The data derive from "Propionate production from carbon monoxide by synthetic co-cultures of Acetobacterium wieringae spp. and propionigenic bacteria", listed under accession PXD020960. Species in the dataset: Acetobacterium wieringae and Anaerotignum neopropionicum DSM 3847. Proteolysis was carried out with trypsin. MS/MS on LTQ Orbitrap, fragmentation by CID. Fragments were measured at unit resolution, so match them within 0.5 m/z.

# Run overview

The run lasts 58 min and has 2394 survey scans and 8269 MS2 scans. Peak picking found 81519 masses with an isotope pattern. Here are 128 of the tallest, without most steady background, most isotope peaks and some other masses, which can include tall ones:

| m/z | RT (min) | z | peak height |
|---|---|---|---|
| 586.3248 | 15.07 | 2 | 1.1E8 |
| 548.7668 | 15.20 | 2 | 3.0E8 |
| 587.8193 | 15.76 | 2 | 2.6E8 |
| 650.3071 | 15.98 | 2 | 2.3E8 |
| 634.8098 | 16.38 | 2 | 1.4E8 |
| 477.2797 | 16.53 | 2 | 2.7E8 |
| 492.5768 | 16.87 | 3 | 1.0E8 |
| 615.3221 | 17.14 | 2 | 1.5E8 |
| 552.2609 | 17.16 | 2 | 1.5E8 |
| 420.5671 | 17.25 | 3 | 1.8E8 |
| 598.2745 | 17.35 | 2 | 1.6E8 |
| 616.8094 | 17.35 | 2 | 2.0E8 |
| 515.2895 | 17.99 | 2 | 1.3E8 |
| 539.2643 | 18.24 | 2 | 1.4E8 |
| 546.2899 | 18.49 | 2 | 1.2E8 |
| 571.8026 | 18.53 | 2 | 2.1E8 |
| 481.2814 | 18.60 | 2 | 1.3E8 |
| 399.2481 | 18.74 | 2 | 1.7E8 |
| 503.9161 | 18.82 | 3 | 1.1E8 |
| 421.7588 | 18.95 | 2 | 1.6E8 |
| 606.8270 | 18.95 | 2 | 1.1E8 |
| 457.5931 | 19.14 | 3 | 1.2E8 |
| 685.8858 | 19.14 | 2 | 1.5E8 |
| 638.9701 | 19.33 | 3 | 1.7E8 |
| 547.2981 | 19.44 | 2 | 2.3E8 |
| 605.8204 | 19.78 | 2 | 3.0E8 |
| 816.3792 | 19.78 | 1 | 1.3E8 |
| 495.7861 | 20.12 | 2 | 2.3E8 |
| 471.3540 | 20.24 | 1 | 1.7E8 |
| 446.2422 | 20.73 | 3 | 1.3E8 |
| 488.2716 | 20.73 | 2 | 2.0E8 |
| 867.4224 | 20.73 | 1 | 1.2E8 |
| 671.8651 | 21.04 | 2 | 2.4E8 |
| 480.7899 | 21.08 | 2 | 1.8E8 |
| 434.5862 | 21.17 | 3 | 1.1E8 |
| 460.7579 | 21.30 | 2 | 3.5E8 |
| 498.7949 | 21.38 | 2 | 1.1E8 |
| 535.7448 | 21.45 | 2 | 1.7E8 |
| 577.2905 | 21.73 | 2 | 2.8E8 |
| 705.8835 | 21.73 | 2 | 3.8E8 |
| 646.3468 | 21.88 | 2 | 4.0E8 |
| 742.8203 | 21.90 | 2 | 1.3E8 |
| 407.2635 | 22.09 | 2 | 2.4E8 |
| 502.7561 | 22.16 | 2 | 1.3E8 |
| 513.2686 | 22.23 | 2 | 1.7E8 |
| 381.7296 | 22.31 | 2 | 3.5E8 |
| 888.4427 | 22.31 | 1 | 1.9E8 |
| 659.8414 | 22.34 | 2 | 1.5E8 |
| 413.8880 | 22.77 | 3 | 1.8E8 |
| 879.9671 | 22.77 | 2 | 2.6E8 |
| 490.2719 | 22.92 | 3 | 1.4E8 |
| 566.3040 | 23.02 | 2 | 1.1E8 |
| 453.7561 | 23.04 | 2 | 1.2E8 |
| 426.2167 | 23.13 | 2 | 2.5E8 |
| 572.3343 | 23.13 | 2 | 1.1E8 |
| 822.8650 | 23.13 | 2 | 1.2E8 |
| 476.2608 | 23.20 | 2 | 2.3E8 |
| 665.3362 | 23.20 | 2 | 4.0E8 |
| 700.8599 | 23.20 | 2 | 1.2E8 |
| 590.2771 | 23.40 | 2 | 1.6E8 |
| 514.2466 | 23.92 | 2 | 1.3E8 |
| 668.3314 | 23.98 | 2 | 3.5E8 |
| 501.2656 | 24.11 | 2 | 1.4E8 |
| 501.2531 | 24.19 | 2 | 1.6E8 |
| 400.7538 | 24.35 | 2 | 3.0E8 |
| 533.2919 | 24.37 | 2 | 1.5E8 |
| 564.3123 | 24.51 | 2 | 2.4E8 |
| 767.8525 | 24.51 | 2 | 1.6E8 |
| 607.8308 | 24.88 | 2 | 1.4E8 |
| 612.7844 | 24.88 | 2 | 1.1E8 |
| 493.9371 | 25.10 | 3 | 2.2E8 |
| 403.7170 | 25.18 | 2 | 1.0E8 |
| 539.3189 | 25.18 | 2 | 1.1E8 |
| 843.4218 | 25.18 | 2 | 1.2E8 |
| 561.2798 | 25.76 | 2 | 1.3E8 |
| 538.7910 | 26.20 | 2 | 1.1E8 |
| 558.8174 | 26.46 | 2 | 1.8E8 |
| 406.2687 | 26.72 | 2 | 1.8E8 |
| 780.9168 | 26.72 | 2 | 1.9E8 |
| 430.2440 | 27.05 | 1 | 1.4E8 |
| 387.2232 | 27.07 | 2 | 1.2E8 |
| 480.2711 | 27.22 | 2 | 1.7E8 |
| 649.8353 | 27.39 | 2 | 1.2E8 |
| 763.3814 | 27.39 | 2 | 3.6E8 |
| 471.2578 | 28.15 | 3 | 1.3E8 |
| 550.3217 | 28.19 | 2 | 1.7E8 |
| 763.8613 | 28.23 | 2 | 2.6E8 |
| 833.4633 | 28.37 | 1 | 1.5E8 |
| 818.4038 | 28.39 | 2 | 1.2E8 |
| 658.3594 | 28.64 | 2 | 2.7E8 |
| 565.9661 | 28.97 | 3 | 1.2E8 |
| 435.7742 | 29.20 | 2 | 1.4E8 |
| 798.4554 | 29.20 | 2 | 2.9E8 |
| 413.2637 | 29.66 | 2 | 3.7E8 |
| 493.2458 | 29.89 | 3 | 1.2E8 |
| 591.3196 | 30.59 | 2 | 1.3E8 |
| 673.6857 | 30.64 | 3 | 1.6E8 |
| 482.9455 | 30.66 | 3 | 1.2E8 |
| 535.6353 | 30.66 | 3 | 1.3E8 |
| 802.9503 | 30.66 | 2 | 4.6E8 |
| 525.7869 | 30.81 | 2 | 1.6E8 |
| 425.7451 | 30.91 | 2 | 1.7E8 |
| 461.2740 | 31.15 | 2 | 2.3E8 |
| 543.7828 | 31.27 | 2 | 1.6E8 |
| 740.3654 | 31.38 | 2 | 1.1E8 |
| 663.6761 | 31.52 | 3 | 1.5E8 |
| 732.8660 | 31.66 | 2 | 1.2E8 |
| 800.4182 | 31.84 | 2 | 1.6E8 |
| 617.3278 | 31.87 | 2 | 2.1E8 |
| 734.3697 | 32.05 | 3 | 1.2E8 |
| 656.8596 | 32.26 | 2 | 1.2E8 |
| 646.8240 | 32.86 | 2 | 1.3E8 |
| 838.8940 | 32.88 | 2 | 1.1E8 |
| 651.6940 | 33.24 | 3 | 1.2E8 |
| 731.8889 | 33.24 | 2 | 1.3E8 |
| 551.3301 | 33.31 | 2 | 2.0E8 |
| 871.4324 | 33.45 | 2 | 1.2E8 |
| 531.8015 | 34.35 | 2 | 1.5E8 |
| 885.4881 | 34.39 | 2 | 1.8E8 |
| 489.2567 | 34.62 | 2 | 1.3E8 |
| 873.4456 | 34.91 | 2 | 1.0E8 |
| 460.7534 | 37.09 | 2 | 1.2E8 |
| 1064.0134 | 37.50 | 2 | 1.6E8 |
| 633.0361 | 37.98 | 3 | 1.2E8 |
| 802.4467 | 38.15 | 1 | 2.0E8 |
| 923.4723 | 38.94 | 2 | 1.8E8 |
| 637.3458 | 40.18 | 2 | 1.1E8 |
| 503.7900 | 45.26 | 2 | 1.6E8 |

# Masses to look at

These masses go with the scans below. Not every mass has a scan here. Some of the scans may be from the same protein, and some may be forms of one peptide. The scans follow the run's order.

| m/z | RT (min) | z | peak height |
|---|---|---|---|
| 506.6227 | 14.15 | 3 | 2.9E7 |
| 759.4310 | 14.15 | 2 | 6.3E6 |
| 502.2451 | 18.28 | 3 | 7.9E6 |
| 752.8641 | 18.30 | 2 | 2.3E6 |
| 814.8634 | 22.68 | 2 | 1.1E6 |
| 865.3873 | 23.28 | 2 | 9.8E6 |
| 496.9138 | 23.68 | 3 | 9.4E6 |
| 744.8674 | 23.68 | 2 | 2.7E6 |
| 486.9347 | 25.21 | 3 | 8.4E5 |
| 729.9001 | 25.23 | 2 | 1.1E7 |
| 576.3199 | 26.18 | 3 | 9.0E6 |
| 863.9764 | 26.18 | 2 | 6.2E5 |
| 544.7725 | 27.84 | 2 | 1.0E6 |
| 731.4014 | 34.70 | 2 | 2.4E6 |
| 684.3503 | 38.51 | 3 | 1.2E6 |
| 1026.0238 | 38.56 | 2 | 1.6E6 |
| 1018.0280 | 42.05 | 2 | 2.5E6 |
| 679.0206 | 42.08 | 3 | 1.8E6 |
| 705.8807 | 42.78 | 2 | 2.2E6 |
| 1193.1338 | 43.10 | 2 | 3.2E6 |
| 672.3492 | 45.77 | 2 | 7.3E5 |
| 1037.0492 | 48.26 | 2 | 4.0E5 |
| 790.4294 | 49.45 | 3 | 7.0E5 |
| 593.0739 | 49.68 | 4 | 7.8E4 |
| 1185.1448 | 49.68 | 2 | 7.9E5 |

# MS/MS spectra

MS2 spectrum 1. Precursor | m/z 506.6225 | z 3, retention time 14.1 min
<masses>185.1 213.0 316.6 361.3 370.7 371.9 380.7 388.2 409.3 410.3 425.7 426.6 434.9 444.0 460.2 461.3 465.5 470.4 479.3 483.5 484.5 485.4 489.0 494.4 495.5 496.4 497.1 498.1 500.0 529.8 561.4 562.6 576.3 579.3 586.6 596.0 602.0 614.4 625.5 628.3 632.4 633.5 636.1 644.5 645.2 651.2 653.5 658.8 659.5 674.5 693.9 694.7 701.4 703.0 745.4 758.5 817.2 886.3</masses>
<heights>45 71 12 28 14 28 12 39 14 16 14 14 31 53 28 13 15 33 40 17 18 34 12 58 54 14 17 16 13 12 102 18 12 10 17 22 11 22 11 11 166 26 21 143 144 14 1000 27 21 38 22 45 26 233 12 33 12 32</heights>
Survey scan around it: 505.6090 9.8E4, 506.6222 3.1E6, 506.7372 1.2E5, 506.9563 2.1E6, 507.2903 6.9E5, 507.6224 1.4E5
What each peak is: 185.1 (a2), 213.0 (b2), 361.3 (y3), 460.2 (y4), 479.3 (b10++), 485.4 (a5), 561.4 (y5), 562.6 (y5 isotope), 596.0 (y12++), 632.4 (y6), 633.5 (y6 isotope), 644.5 (y13-H2O++), 645.2 (y13-NH3++), 653.5 (y13++), 701.4 (b7), 703.0 (y14++), 758.5 (b8)
Likeliest peptide: IVDKGTSGQATVTIK (0.99)
From: Ig domain-containing protein (FXB42_07885, A0A5D0WN88)

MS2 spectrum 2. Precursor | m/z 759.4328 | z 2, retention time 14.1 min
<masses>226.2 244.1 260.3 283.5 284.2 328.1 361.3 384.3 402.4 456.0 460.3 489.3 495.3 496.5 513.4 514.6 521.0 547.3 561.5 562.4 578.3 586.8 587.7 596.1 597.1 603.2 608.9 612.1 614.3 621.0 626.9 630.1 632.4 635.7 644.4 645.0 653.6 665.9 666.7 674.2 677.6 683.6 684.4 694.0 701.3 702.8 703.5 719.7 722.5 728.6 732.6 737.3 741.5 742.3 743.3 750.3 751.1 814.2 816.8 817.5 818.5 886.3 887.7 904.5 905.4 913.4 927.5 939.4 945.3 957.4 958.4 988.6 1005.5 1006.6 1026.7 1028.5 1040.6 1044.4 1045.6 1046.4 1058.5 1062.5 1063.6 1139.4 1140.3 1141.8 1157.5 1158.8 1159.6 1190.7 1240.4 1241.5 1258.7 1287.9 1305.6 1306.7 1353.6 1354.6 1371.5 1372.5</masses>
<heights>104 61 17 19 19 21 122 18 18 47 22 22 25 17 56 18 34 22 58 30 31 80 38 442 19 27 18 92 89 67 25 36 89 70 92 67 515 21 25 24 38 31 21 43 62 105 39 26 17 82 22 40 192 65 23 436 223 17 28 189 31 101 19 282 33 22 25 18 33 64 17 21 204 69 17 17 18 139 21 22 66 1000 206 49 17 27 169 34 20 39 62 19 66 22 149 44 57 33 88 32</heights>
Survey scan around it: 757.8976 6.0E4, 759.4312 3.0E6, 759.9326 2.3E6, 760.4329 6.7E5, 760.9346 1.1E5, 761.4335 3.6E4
Same neutral mass as scan 1, in a different charge state and at about the same time. Shared peaks include scan 1's b7, y3, y4, y6, y13++ and y14++.
What each peak is: 328.1 (b3), 361.3 (y3), 460.3 (y4), 495.3 (b5-H2O), 586.8 (y12-H2O++), 596.1 (y12++ or b6-H2O), 614.3 (b6), 632.4 (y6), 644.4 (y13-H2O++), 653.6 (y13++), 701.3 (b7), 702.8 (y14++), 741.5 (b8-NH3), 750.3 (precursor-H2O++), 817.5 (y8), 818.5 (y8 isotope), 886.3 (b9), 904.5 (y9), 905.4 (y9 isotope), 939.4 (b10-H2O), 957.4 (b10), 958.4 (b10 isotope), 1005.5 (y10), 1006.6 (y10 isotope), 1044.4 (y11-H2O), 1045.6 (y11-H2O isotope), 1058.5 (b11), 1062.5 (y11), 1063.6 (y11 isotope), 1157.5 (b12), 1190.7 (y12), 1258.7 (b13), 1305.6 (y13), 1306.7 (y13 isotope), 1353.6 (b14-H2O), 1371.5 (b14), 1372.5 (b14 isotope)
Likeliest peptide: IVDKGTSGQATVTIK (0.99)
From: Ig domain-containing protein (FXB42_07885, A0A5D0WN88)

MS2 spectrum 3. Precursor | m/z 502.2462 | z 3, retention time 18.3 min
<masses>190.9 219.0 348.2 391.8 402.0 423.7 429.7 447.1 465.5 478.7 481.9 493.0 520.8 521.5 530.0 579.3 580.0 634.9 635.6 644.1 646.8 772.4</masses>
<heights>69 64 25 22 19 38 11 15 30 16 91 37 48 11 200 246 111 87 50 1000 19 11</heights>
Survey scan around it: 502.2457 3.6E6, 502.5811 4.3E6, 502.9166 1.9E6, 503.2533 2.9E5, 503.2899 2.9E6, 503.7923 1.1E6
What each peak is: 190.9 (a2), 219.0 (b2), 348.2 (b3), 391.8 (y7++), 447.1 (b4), 465.5 (y8++), 520.8 (y9-H2O++), 530.0 (y9++), 579.3 (y10++), 634.9 (y11-H2O++), 644.1 (y11++)
Likeliest peptide: AFEVEM[Oxidation]AHSQALR (0.90)
From: Ig domain-containing protein (FXB42_07885, A0A5D0WN88)

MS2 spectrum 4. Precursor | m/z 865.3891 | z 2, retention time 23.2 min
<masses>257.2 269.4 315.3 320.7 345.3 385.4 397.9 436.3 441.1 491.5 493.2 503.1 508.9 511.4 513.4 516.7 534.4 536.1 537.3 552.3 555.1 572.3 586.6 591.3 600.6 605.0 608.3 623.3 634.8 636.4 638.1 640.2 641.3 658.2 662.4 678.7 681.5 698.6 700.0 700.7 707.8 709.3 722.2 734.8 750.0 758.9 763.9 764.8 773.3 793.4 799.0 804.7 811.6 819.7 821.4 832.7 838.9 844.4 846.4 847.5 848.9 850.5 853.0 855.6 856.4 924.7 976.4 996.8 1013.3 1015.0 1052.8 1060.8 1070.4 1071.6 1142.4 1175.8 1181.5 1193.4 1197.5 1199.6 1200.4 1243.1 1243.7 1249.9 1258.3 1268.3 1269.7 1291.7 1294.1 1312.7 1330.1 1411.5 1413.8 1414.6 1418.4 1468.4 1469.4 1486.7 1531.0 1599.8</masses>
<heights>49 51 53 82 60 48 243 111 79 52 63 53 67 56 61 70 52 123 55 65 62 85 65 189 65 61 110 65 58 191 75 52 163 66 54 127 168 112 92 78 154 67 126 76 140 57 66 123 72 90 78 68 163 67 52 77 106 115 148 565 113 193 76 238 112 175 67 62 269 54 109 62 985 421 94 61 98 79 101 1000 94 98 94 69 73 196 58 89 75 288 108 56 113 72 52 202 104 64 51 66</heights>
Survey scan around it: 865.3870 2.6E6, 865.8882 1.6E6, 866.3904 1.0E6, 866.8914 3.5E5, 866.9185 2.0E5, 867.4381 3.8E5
What each peak is: 436.3 (y4), 591.3 (y6-NH3), 608.3 (y6), 700.0 (b6-NH3), 722.2 (y7), 850.5 (y8), 1013.3 (y9), 1142.4 (y10), 1193.4 (b10), 1418.4 (b13-H2O), 1486.7 (y13)
Likeliest peptide: ENDQTEYQNATAAFK (0.90)
From: Ig domain-containing protein (FXB42_07885, A0A5D0WN88)

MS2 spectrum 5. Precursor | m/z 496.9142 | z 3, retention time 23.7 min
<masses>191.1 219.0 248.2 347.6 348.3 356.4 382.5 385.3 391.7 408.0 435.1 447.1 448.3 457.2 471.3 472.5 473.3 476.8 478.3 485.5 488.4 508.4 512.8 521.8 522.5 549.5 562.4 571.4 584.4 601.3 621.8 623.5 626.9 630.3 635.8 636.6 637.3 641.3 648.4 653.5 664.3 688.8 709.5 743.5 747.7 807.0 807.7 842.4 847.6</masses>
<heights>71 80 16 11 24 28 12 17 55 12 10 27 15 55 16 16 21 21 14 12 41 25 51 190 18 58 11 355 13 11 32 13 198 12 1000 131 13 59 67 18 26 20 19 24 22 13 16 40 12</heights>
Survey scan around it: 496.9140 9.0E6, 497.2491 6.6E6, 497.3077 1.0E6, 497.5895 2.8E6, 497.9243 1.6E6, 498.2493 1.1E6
Against scan 3, this peptide measures about 16.00 Da lighter. Recurring here: scan 3's b2, b4 and y7++. Moved by the same mass, divided by the ion's charge: that scan's y8++ to 457.2, y9++ to 521.8, y10++ to 571.4, y11++ to 635.8.
What each peak is: 191.1 (a2), 219.0 (b2), 356.4 (y6++), 391.7 (y7++), 447.1 (b4), 457.2 (y8++), 512.8 (y9-H2O++), 521.8 (y9++), 571.4 (y10++), 626.9 (y11-H2O++), 635.8 (y11++)
Likeliest peptide: AFEVEMAHSQALR (0.99)
From: Ig domain-containing protein (FXB42_07885, A0A5D0WN88)

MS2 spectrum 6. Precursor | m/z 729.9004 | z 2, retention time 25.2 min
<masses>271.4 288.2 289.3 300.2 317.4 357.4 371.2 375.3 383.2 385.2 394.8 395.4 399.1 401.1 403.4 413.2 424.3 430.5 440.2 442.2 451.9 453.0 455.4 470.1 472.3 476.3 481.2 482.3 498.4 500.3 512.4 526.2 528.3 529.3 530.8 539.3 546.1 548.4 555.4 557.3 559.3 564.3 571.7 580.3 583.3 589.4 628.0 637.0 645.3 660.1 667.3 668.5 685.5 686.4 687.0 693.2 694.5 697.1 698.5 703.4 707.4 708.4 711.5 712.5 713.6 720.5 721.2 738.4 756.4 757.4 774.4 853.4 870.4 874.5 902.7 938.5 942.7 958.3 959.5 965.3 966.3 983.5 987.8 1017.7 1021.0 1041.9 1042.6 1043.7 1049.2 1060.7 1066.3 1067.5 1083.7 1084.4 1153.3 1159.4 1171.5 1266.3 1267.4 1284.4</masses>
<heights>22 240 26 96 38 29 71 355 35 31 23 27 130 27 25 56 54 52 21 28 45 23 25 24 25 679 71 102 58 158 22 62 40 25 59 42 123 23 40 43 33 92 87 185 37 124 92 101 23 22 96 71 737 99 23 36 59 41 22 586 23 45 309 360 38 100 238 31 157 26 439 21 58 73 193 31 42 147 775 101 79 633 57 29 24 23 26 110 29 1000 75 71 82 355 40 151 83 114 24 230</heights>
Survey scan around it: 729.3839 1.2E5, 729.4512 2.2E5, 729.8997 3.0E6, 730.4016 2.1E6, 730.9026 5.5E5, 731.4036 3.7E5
What each peak is: 288.2 (y2), 300.2 (b3), 371.2 (a4), 375.3 (y3), 399.1 (b4), 472.3 (a5), 476.3 (y4), 482.3 (b5-H2O), 500.3 (b5), 539.3 (b6-H2O), 557.3 (b6), 580.3 (y11++), 589.4 (y5), 628.0 (y12-H2O++), 637.0 (y12++), 667.3 (b7-H2O), 685.5 (b7), 686.4 (b7 isotope), 703.4 (y6), 721.2 (precursor-H2O++), 738.4 (b8-H2O), 756.4 (b8), 774.4 (y7), 853.4 (b9-NH3), 870.4 (b9), 902.7 (y8), 959.5 (y9), 983.5 (b10), 1042.6 (y10-H2O), 1060.7 (y10), 1084.4 (b11), 1159.4 (y11), 1171.5 (b12)
Likeliest peptide: ADIVTGQANITSIR (0.99)
From: Ig domain-containing protein (FXB42_07885, A0A5D0WN88)

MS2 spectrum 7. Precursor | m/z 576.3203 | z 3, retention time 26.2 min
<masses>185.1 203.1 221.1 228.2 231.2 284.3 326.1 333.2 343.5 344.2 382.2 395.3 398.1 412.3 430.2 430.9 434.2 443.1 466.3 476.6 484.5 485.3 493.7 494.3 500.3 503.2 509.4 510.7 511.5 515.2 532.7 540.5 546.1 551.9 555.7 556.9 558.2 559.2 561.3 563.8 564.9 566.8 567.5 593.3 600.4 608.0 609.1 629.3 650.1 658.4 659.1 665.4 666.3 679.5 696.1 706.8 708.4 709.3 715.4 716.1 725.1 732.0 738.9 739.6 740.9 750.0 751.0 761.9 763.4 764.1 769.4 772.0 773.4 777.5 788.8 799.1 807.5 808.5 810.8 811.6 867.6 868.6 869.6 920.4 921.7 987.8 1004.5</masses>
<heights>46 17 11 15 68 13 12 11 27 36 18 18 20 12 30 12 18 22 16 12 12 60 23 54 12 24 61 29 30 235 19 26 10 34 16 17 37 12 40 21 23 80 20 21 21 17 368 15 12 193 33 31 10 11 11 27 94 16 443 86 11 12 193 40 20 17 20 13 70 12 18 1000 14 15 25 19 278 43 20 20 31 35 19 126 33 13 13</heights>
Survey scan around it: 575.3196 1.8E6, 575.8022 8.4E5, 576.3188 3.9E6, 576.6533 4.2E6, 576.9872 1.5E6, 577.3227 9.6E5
What each peak is: 185.1 (b2), 511.5 (b5), 515.2 (y13+++), 551.9 (y9++), 609.1 (y10++), 658.4 (y11++), 715.4 (y12++), 772.0 (y13++), 807.5 (y14++)
Likeliest peptide: LALNVNDNLNTEIKR (0.99)
From: Ig domain-containing protein (FXB42_07885, A0A5D0WN88)

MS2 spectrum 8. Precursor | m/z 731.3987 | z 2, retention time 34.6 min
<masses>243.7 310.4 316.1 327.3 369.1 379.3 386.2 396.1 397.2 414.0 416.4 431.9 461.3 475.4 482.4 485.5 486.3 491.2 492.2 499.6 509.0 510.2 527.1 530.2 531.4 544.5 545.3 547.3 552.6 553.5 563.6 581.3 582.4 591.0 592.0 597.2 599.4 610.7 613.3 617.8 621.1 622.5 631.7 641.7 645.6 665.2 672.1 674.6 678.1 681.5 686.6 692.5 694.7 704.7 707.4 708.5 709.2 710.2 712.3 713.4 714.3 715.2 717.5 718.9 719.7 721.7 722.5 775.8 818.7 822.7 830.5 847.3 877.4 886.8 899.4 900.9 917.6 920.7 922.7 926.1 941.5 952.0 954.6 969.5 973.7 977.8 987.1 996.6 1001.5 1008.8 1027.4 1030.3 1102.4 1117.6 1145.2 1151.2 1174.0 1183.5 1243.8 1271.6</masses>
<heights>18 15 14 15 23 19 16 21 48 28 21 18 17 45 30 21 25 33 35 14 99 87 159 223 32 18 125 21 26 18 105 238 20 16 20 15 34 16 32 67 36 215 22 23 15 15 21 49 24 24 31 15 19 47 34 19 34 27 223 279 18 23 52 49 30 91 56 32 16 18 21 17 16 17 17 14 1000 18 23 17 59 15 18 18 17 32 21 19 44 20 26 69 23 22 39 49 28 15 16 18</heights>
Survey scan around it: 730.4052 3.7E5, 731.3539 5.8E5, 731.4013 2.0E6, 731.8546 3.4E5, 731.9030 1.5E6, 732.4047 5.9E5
What each peak is: 475.4 (y4), 545.3 (b6), 622.5 (y5), 713.4 (a8), 917.6 (y8), 1117.6 (y10)
Likeliest peptide: ISSGSIPVVFDVNK (0.99)
From: Ig domain-containing protein (FXB42_07885, A0A5D0WN88)

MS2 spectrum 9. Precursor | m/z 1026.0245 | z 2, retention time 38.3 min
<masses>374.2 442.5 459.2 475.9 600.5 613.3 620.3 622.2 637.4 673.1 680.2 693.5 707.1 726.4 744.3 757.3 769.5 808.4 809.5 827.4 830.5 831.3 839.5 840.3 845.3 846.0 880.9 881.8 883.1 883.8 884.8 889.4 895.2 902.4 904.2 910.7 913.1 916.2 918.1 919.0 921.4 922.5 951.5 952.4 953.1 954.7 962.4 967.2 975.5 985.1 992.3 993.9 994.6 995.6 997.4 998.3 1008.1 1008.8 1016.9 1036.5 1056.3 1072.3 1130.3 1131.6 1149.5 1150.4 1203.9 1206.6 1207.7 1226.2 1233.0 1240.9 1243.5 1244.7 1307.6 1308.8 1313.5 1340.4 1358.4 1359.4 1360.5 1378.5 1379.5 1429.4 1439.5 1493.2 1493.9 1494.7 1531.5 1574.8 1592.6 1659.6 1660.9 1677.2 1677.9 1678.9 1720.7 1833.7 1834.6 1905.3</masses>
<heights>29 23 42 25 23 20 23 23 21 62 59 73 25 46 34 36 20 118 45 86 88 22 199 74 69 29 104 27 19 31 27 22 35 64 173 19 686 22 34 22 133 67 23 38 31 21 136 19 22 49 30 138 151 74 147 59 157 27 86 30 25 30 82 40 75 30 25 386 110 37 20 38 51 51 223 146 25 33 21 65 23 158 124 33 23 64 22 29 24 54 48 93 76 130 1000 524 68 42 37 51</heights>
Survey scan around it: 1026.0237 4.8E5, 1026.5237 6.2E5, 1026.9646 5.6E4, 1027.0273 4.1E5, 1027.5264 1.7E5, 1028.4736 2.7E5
What each peak is: 374.2 (b3), 459.2 (y4), 673.1 (b6), 726.4 (b7-H2O), 744.3 (b7), 808.4 (y7), 809.5 (y7 isotope), 827.4 (b8-H2O), 830.5 (y16-H2O++), 839.5 (y16++), 845.3 (b8), 902.4 (b9), 913.1 (y17++), 921.4 (y8), 922.5 (y8 isotope), 997.4 (b10-H2O), 998.3 (b10-H2O isotope), 1016.9 (precursor-H2O++), 1036.5 (y9), 1131.6 (y10-H2O), 1149.5 (y10), 1150.4 (y10 isotope), 1206.6 (y11), 1207.7 (y11 isotope), 1243.5 (b12), 1307.6 (y12), 1308.8 (y12 isotope), 1378.5 (y13), 1379.5 (y13 isotope), 1574.8 (b15-H2O), 1677.9 (y16), 1678.9 (y16 isotope), 1720.7 (b16), 1833.7 (b17), 1834.6 (b17 isotope)
Likeliest peptide: LLM[Oxidation]PSDATGLDIDAYQLAK (0.99)
From: Ig domain-containing protein (FXB42_07885, A0A5D0WN88)

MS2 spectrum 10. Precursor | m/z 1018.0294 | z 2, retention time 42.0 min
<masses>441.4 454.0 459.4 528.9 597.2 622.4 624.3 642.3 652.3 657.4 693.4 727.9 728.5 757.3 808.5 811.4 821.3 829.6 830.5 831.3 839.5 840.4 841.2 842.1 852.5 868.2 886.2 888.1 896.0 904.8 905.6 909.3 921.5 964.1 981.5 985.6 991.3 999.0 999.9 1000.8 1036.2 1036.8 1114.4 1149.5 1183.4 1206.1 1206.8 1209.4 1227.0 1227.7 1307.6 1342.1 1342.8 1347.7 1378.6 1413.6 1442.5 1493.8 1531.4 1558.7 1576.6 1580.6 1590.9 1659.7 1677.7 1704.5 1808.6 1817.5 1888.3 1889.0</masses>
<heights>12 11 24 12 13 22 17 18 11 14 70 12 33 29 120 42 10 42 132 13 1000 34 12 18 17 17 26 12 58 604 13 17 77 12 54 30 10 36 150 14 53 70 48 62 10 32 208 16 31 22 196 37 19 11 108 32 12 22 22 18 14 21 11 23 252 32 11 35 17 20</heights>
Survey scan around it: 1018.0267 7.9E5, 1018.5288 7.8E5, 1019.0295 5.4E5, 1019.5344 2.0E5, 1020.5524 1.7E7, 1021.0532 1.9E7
Against scan 9, the neutral mass is about 15.99 Da lighter. The peaks in common include scan 9's y7, y8, y10, y11, y12, y13, y16 and y16++. Shifted by that mass, divided by the ion's charge: scan 9's b7 to 728.5, b9 to 886.2, b12 to 1227.7, b16 to 1704.5, y17++ to 904.8.
What each peak is: 459.4 (y4), 622.4 (y5), 693.4 (y6), 728.5 (b7), 808.5 (y7), 811.4 (b8-H2O), 830.5 (y16-H2O++), 839.5 (y16++), 886.2 (b9), 896.0 (y17-H2O++), 904.8 (y17++), 921.5 (y8), 981.5 (b10-H2O), 1114.4 (b11), 1149.5 (y10), 1206.8 (y11), 1227.7 (b12), 1307.6 (y12), 1378.6 (y13), 1413.6 (b14), 1493.8 (y14), 1580.6 (y15), 1659.7 (y16-H2O), 1677.7 (y16), 1704.5 (b16), 1889.0 (b18)
Likeliest peptide: LLMPSDATGLDIDAYQLAK (0.99)
From: Ig domain-containing protein (FXB42_07885, A0A5D0WN88)

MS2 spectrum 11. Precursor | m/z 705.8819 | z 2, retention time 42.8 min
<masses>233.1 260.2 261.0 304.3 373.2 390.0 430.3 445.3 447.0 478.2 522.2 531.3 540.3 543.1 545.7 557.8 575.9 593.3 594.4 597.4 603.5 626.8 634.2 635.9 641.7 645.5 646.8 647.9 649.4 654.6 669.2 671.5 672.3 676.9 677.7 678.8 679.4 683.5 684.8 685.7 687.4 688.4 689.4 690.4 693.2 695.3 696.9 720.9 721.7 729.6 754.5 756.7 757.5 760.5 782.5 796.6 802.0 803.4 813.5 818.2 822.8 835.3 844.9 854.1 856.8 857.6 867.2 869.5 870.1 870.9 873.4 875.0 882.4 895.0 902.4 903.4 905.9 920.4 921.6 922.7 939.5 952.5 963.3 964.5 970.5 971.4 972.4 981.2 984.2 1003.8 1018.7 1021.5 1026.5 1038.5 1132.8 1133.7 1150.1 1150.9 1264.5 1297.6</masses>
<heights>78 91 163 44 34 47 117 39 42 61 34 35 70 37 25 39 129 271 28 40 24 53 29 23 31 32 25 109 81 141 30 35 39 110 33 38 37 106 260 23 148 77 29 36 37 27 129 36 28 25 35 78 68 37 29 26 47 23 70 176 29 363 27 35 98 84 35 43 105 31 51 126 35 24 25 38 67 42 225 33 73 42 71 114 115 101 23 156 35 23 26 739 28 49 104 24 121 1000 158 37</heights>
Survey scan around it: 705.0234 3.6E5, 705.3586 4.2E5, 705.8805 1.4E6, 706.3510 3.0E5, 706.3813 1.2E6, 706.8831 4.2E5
What each peak is: 233.1 (a2), 260.2 (y2), 261.0 (b2), 373.2 (y3), 390.0 (b3), 430.3 (y4), 447.0 (b4), 575.9 (y10++ or b5), 593.3 (y5), 594.4 (y5 isotope), 649.4 (y11++), 696.9 (precursor-H2O++), 818.2 (b7), 835.3 (y7), 963.3 (b8-H2O), 964.5 (y8), 981.2 (b8), 1021.5 (y9), 1038.5 (b9), 1264.5 (b11), 1297.6 (y11)
Likeliest peptide: LFEGEELYGILK (0.99)
From: Stage 0 sporulation protein A homolog (FXB42_02495, A0A5D0WWG9)

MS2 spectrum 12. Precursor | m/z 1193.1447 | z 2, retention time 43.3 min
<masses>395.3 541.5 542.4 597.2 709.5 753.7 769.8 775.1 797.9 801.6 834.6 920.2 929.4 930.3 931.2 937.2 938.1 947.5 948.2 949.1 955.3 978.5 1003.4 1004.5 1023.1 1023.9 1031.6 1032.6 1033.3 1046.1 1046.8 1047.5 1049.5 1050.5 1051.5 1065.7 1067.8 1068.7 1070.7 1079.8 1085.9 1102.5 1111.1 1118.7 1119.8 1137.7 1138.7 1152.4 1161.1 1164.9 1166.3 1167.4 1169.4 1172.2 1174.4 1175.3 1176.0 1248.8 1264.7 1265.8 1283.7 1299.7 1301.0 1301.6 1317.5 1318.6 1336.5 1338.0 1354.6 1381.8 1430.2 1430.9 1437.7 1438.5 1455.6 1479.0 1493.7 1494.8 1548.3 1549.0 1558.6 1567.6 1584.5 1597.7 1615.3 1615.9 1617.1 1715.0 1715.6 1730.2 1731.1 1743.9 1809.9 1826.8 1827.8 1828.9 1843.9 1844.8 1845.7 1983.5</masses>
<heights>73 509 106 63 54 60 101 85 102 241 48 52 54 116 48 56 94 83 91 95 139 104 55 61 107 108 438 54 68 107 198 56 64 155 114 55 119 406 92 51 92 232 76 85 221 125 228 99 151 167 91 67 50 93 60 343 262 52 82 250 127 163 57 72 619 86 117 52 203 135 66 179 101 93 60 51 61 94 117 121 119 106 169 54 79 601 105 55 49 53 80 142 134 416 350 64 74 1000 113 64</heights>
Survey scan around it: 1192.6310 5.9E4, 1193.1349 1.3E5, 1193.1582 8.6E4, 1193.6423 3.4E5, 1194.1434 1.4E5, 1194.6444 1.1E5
What each peak is: 541.5 (y5), 542.4 (y5 isotope), 801.6 (y7), 930.3 (y8), 931.2 (y8 isotope), 955.3 (b9), 1023.1 (y19++), 1031.6 (y9), 1032.6 (y9 isotope), 1050.5 (b10-H2O), 1068.7 (b10), 1070.7 (y20-H2O++), 1079.8 (y20++), 1102.5 (y10), 1283.7 (b12), 1299.7 (y12-H2O), 1317.5 (y12), 1318.6 (y12 isotope), 1336.5 (b13-H2O), 1354.6 (b13), 1430.9 (y13), 1437.7 (b14-H2O), 1438.5 (b14-H2O isotope), 1455.6 (b14), 1558.6 (y14), 1567.6 (b15-NH3), 1615.9 (y15), 1617.1 (y15 isotope), 1743.9 (y16), 1826.8 (b17-H2O), 1827.8 (b17-H2O isotope), 1844.8 (y17 or b17)
Likeliest peptide: NLIEATQGQINTATEM[Oxidation]IPIALK (0.99)
From: Ig domain-containing protein (FXB42_07885, A0A5D0WN88)

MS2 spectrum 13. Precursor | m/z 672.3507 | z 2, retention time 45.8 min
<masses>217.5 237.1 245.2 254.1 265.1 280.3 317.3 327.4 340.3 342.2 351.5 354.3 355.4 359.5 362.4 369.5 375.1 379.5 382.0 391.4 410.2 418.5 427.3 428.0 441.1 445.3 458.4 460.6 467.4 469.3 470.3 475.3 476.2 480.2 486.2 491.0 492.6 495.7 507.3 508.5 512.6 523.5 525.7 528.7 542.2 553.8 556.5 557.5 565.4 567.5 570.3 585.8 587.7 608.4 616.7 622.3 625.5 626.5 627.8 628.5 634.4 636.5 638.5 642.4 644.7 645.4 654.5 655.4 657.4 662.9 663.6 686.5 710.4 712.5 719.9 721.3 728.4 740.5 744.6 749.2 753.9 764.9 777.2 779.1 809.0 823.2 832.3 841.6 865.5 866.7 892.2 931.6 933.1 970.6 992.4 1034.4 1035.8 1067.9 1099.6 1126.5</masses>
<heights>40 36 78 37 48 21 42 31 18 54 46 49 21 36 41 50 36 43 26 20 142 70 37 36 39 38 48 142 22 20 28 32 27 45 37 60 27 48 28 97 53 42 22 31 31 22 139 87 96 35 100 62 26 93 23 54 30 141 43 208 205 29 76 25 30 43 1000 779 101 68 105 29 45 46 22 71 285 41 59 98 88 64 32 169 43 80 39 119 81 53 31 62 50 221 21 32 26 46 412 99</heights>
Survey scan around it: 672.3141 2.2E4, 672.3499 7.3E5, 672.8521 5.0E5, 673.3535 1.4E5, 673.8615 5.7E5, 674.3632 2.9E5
What each peak is: 245.2 (b2), 475.3 (a4), 565.4 (y5), 663.6 (precursor-H2O++), 710.4 (y6-H2O), 728.4 (y6), 841.6 (y7), 970.6 (y8), 1099.6 (y9), 1126.5 (b9)
Likeliest peptide: MIEELYSFLAK (0.99)
From: Lysine--tRNA ligase (lysS, A0ABY6HCP5)

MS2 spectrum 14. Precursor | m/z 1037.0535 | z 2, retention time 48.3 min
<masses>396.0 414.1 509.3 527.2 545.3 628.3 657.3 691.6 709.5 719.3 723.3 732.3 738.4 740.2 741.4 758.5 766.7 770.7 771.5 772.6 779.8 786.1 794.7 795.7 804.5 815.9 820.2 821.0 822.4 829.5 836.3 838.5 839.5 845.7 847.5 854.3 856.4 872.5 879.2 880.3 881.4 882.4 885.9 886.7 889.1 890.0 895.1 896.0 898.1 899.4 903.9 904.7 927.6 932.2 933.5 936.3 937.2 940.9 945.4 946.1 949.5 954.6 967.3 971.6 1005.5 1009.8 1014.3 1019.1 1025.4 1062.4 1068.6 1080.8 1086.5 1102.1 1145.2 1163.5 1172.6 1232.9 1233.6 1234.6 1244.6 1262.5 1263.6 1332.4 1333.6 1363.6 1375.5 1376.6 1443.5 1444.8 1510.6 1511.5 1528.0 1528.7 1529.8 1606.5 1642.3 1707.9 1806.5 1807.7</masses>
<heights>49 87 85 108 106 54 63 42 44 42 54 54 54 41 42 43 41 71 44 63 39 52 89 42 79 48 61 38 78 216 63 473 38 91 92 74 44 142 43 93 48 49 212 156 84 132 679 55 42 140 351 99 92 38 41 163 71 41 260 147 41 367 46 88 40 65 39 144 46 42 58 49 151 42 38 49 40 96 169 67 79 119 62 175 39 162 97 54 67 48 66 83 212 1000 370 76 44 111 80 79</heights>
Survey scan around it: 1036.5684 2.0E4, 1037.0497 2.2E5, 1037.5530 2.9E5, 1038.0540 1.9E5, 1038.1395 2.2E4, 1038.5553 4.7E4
Compared with scan 8, this peptide measures about 611.31 Da heavier. Recurring here: that scan's b6. Moved by the same mass: scan 8's y4 to 1086.5 (y9 here), y5 to 1233.6 (y10 here), y8 to 1528.7 (y13 here).
What each peak is: 414.1 (b5-H2O), 527.2 (b6-H2O), 545.3 (b6), 723.3 (b8-H2O), 758.5 (y6), 822.4 (b9-H2O), 872.5 (y7), 895.1 (b17-H2O++), 903.9 (b17++), 954.6 (b18++), 971.6 (y8), 1068.6 (y9-H2O), 1086.5 (y9), 1233.6 (y10), 1234.6 (y10 isotope), 1332.4 (y11), 1333.6 (y11 isotope), 1528.7 (y13), 1529.8 (y13 isotope), 1707.9 (b16)
Likeliest peptide: ISSGSIPVVFDVNKYTVTF (0.99)
From: Ig domain-containing protein (FXB42_07885, A0A5D0WN88)

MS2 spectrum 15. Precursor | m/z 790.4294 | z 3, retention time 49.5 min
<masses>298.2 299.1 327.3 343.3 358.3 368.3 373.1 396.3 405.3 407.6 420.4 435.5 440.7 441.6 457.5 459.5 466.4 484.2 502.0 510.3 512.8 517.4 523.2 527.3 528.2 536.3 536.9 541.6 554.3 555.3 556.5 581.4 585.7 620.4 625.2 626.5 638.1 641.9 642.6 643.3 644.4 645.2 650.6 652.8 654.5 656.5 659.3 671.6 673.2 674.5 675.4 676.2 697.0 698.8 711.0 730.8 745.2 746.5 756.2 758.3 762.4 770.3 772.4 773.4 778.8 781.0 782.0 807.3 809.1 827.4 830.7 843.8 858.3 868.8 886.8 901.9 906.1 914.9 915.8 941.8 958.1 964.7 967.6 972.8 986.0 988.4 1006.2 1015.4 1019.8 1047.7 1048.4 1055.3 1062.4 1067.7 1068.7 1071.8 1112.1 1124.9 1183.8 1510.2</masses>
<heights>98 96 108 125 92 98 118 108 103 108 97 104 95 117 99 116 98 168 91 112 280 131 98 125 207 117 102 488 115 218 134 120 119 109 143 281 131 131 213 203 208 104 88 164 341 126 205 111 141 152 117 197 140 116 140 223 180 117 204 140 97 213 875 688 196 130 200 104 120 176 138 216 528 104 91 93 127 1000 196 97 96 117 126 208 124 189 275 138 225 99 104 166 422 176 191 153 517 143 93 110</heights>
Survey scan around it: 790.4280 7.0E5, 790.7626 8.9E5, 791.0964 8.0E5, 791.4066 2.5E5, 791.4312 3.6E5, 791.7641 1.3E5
Relative to scan 12, the neutral mass is about 16.01 Da lighter. Shared peaks include that scan's b10 and y5. Shifted by that mass, divided by the ion's charge: scan 12's y19++ to 1015.4, y20++ to 1071.8.
What each peak is: 541.6 (y5), 642.6 (b6 or b12++), 654.5 (y6), 772.4 (y14++), 858.3 (b16++), 1015.4 (y19++), 1068.7 (b10), 1071.8 (y20++), 1112.1 (b21++)
Likeliest peptide: NLIEATQGQINTATEMIPIALK (0.90)
From: Ig domain-containing protein (FXB42_07885, A0A5D0WN88)

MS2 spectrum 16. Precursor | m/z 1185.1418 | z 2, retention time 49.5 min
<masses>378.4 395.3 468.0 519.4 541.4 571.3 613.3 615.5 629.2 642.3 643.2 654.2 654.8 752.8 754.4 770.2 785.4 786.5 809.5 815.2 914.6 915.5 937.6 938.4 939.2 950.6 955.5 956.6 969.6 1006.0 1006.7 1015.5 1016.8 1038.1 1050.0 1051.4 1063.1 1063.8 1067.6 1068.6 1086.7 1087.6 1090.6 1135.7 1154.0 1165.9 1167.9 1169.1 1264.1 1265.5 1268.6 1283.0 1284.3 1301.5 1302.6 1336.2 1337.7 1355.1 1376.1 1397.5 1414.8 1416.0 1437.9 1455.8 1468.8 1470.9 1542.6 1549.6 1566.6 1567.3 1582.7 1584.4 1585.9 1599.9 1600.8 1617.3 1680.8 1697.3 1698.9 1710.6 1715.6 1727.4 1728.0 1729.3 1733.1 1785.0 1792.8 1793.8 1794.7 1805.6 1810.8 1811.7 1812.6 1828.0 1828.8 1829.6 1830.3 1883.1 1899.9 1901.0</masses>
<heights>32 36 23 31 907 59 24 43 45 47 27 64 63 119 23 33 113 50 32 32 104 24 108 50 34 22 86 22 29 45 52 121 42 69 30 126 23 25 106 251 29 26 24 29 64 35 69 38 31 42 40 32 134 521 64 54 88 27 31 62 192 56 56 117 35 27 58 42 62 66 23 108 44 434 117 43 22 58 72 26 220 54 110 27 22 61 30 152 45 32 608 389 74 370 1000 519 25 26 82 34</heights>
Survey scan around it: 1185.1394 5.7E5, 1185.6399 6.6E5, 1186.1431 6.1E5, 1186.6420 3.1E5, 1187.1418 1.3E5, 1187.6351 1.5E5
Against scan 12, the neutral mass is about 16.01 Da lighter. Recurring here: that scan's b9, b10 and b14. Moved by the same mass: that scan's y7 to 785.4, y8 to 914.6, y9 to 1015.5, y10 to 1086.7, y12 to 1301.5.
What each peak is: 541.4 (y5 or b5), 642.3 (b6), 785.4 (y7), 786.5 (y7 isotope), 809.5 (b8-H2O), 914.6 (y8), 915.5 (y8 isotope), 937.6 (b9-H2O), 950.6 (y18++), 955.5 (b9), 956.6 (b9 isotope), 1015.5 (y9), 1051.4 (b10-NH3), 1068.6 (b10), 1086.7 (y10), 1265.5 (b12-H2O), 1301.5 (y12), 1302.6 (y12 isotope), 1337.7 (b13-NH3), 1414.8 (y13), 1455.8 (b14), 1582.7 (y15-NH3), 1599.9 (y15), 1600.8 (y15 isotope), 1698.9 (b16-NH3), 1715.6 (b16), 1728.0 (y16), 1810.8 (b17-H2O), 1811.7 (b17-H2O isotope), 1828.8 (b17 or y17), 1899.9 (y18), 1901.0 (y18 isotope)
Likeliest peptide: NLIEATQGQINTATEMIPIALK (0.99)
From: Ig domain-containing protein (FXB42_07885, A0A5D0WN88)

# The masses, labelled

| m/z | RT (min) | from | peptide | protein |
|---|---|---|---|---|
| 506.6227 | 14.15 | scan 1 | IVDKGTSGQATVTIK | Ig domain-containing protein (A0A5D0WN88) |
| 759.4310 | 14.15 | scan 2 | IVDKGTSGQATVTIK | Ig domain-containing protein (A0A5D0WN88) |
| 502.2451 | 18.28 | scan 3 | AFEVEM[Oxidation]AHSQALR | Ig domain-containing protein (A0A5D0WN88) |
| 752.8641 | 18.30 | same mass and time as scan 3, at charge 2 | AFEVEM[Oxidation]AHSQALR | Ig domain-containing protein (A0A5D0WN88) |
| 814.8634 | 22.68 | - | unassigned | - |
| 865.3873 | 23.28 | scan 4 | ENDQTEYQNATAAFK | Ig domain-containing protein (A0A5D0WN88) |
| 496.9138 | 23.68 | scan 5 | AFEVEMAHSQALR | Ig domain-containing protein (A0A5D0WN88) |
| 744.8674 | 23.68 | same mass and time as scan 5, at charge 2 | AFEVEMAHSQALR | Ig domain-containing protein (A0A5D0WN88) |
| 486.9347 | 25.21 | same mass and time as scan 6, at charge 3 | ADIVTGQANITSIR | Ig domain-containing protein (A0A5D0WN88) |
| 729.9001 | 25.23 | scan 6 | ADIVTGQANITSIR | Ig domain-containing protein (A0A5D0WN88) |
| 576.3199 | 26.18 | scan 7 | LALNVNDNLNTEIKR | Ig domain-containing protein (A0A5D0WN88) |
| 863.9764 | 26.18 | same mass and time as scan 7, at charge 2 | LALNVNDNLNTEIKR | Ig domain-containing protein (A0A5D0WN88) |
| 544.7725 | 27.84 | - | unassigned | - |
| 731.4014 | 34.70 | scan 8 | ISSGSIPVVFDVNK | Ig domain-containing protein (A0A5D0WN88) |
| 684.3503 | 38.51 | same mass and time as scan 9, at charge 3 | LLM[Oxidation]PSDATGLDIDAYQLAK | Ig domain-containing protein (A0A5D0WN88) |
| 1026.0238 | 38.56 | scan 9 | LLM[Oxidation]PSDATGLDIDAYQLAK | Ig domain-containing protein (A0A5D0WN88) |
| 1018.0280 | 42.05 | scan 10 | LLMPSDATGLDIDAYQLAK | Ig domain-containing protein (A0A5D0WN88) |
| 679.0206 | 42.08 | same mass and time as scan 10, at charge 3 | LLMPSDATGLDIDAYQLAK | Ig domain-containing protein (A0A5D0WN88) |
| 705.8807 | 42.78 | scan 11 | LFEGEELYGILK | Stage 0 sporulation protein A homolog (A0A5D0WWG9) |
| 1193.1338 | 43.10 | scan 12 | NLIEATQGQINTATEM[Oxidation]IPIALK | Ig domain-containing protein (A0A5D0WN88) |
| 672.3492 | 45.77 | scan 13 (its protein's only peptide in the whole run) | MIEELYSFLAK | lysS (rests on one peptide) |
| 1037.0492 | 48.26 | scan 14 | ISSGSIPVVFDVNKYTVTF | Ig domain-containing protein (A0A5D0WN88) |
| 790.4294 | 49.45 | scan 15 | NLIEATQGQINTATEMIPIALK | Ig domain-containing protein (A0A5D0WN88) |
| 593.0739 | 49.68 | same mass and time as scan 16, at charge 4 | NLIEATQGQINTATEMIPIALK | Ig domain-containing protein (A0A5D0WN88) |
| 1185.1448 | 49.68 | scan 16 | NLIEATQGQINTATEMIPIALK | Ig domain-containing protein (A0A5D0WN88) |

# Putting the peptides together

- Scans 1, 2, 3, 4, 5, 6, 7, 8, 9, 10, 12, 14, 15 and 16: 9 peptides of Ig domain-containing protein (FXB42_07885, A0A5D0WN88). These scans cover residues 1051-1069, 1105-1126, 1139-1151, 1178-1192, 1202-1230, 1240-1258 and 1281-1295 of its 1316 residues.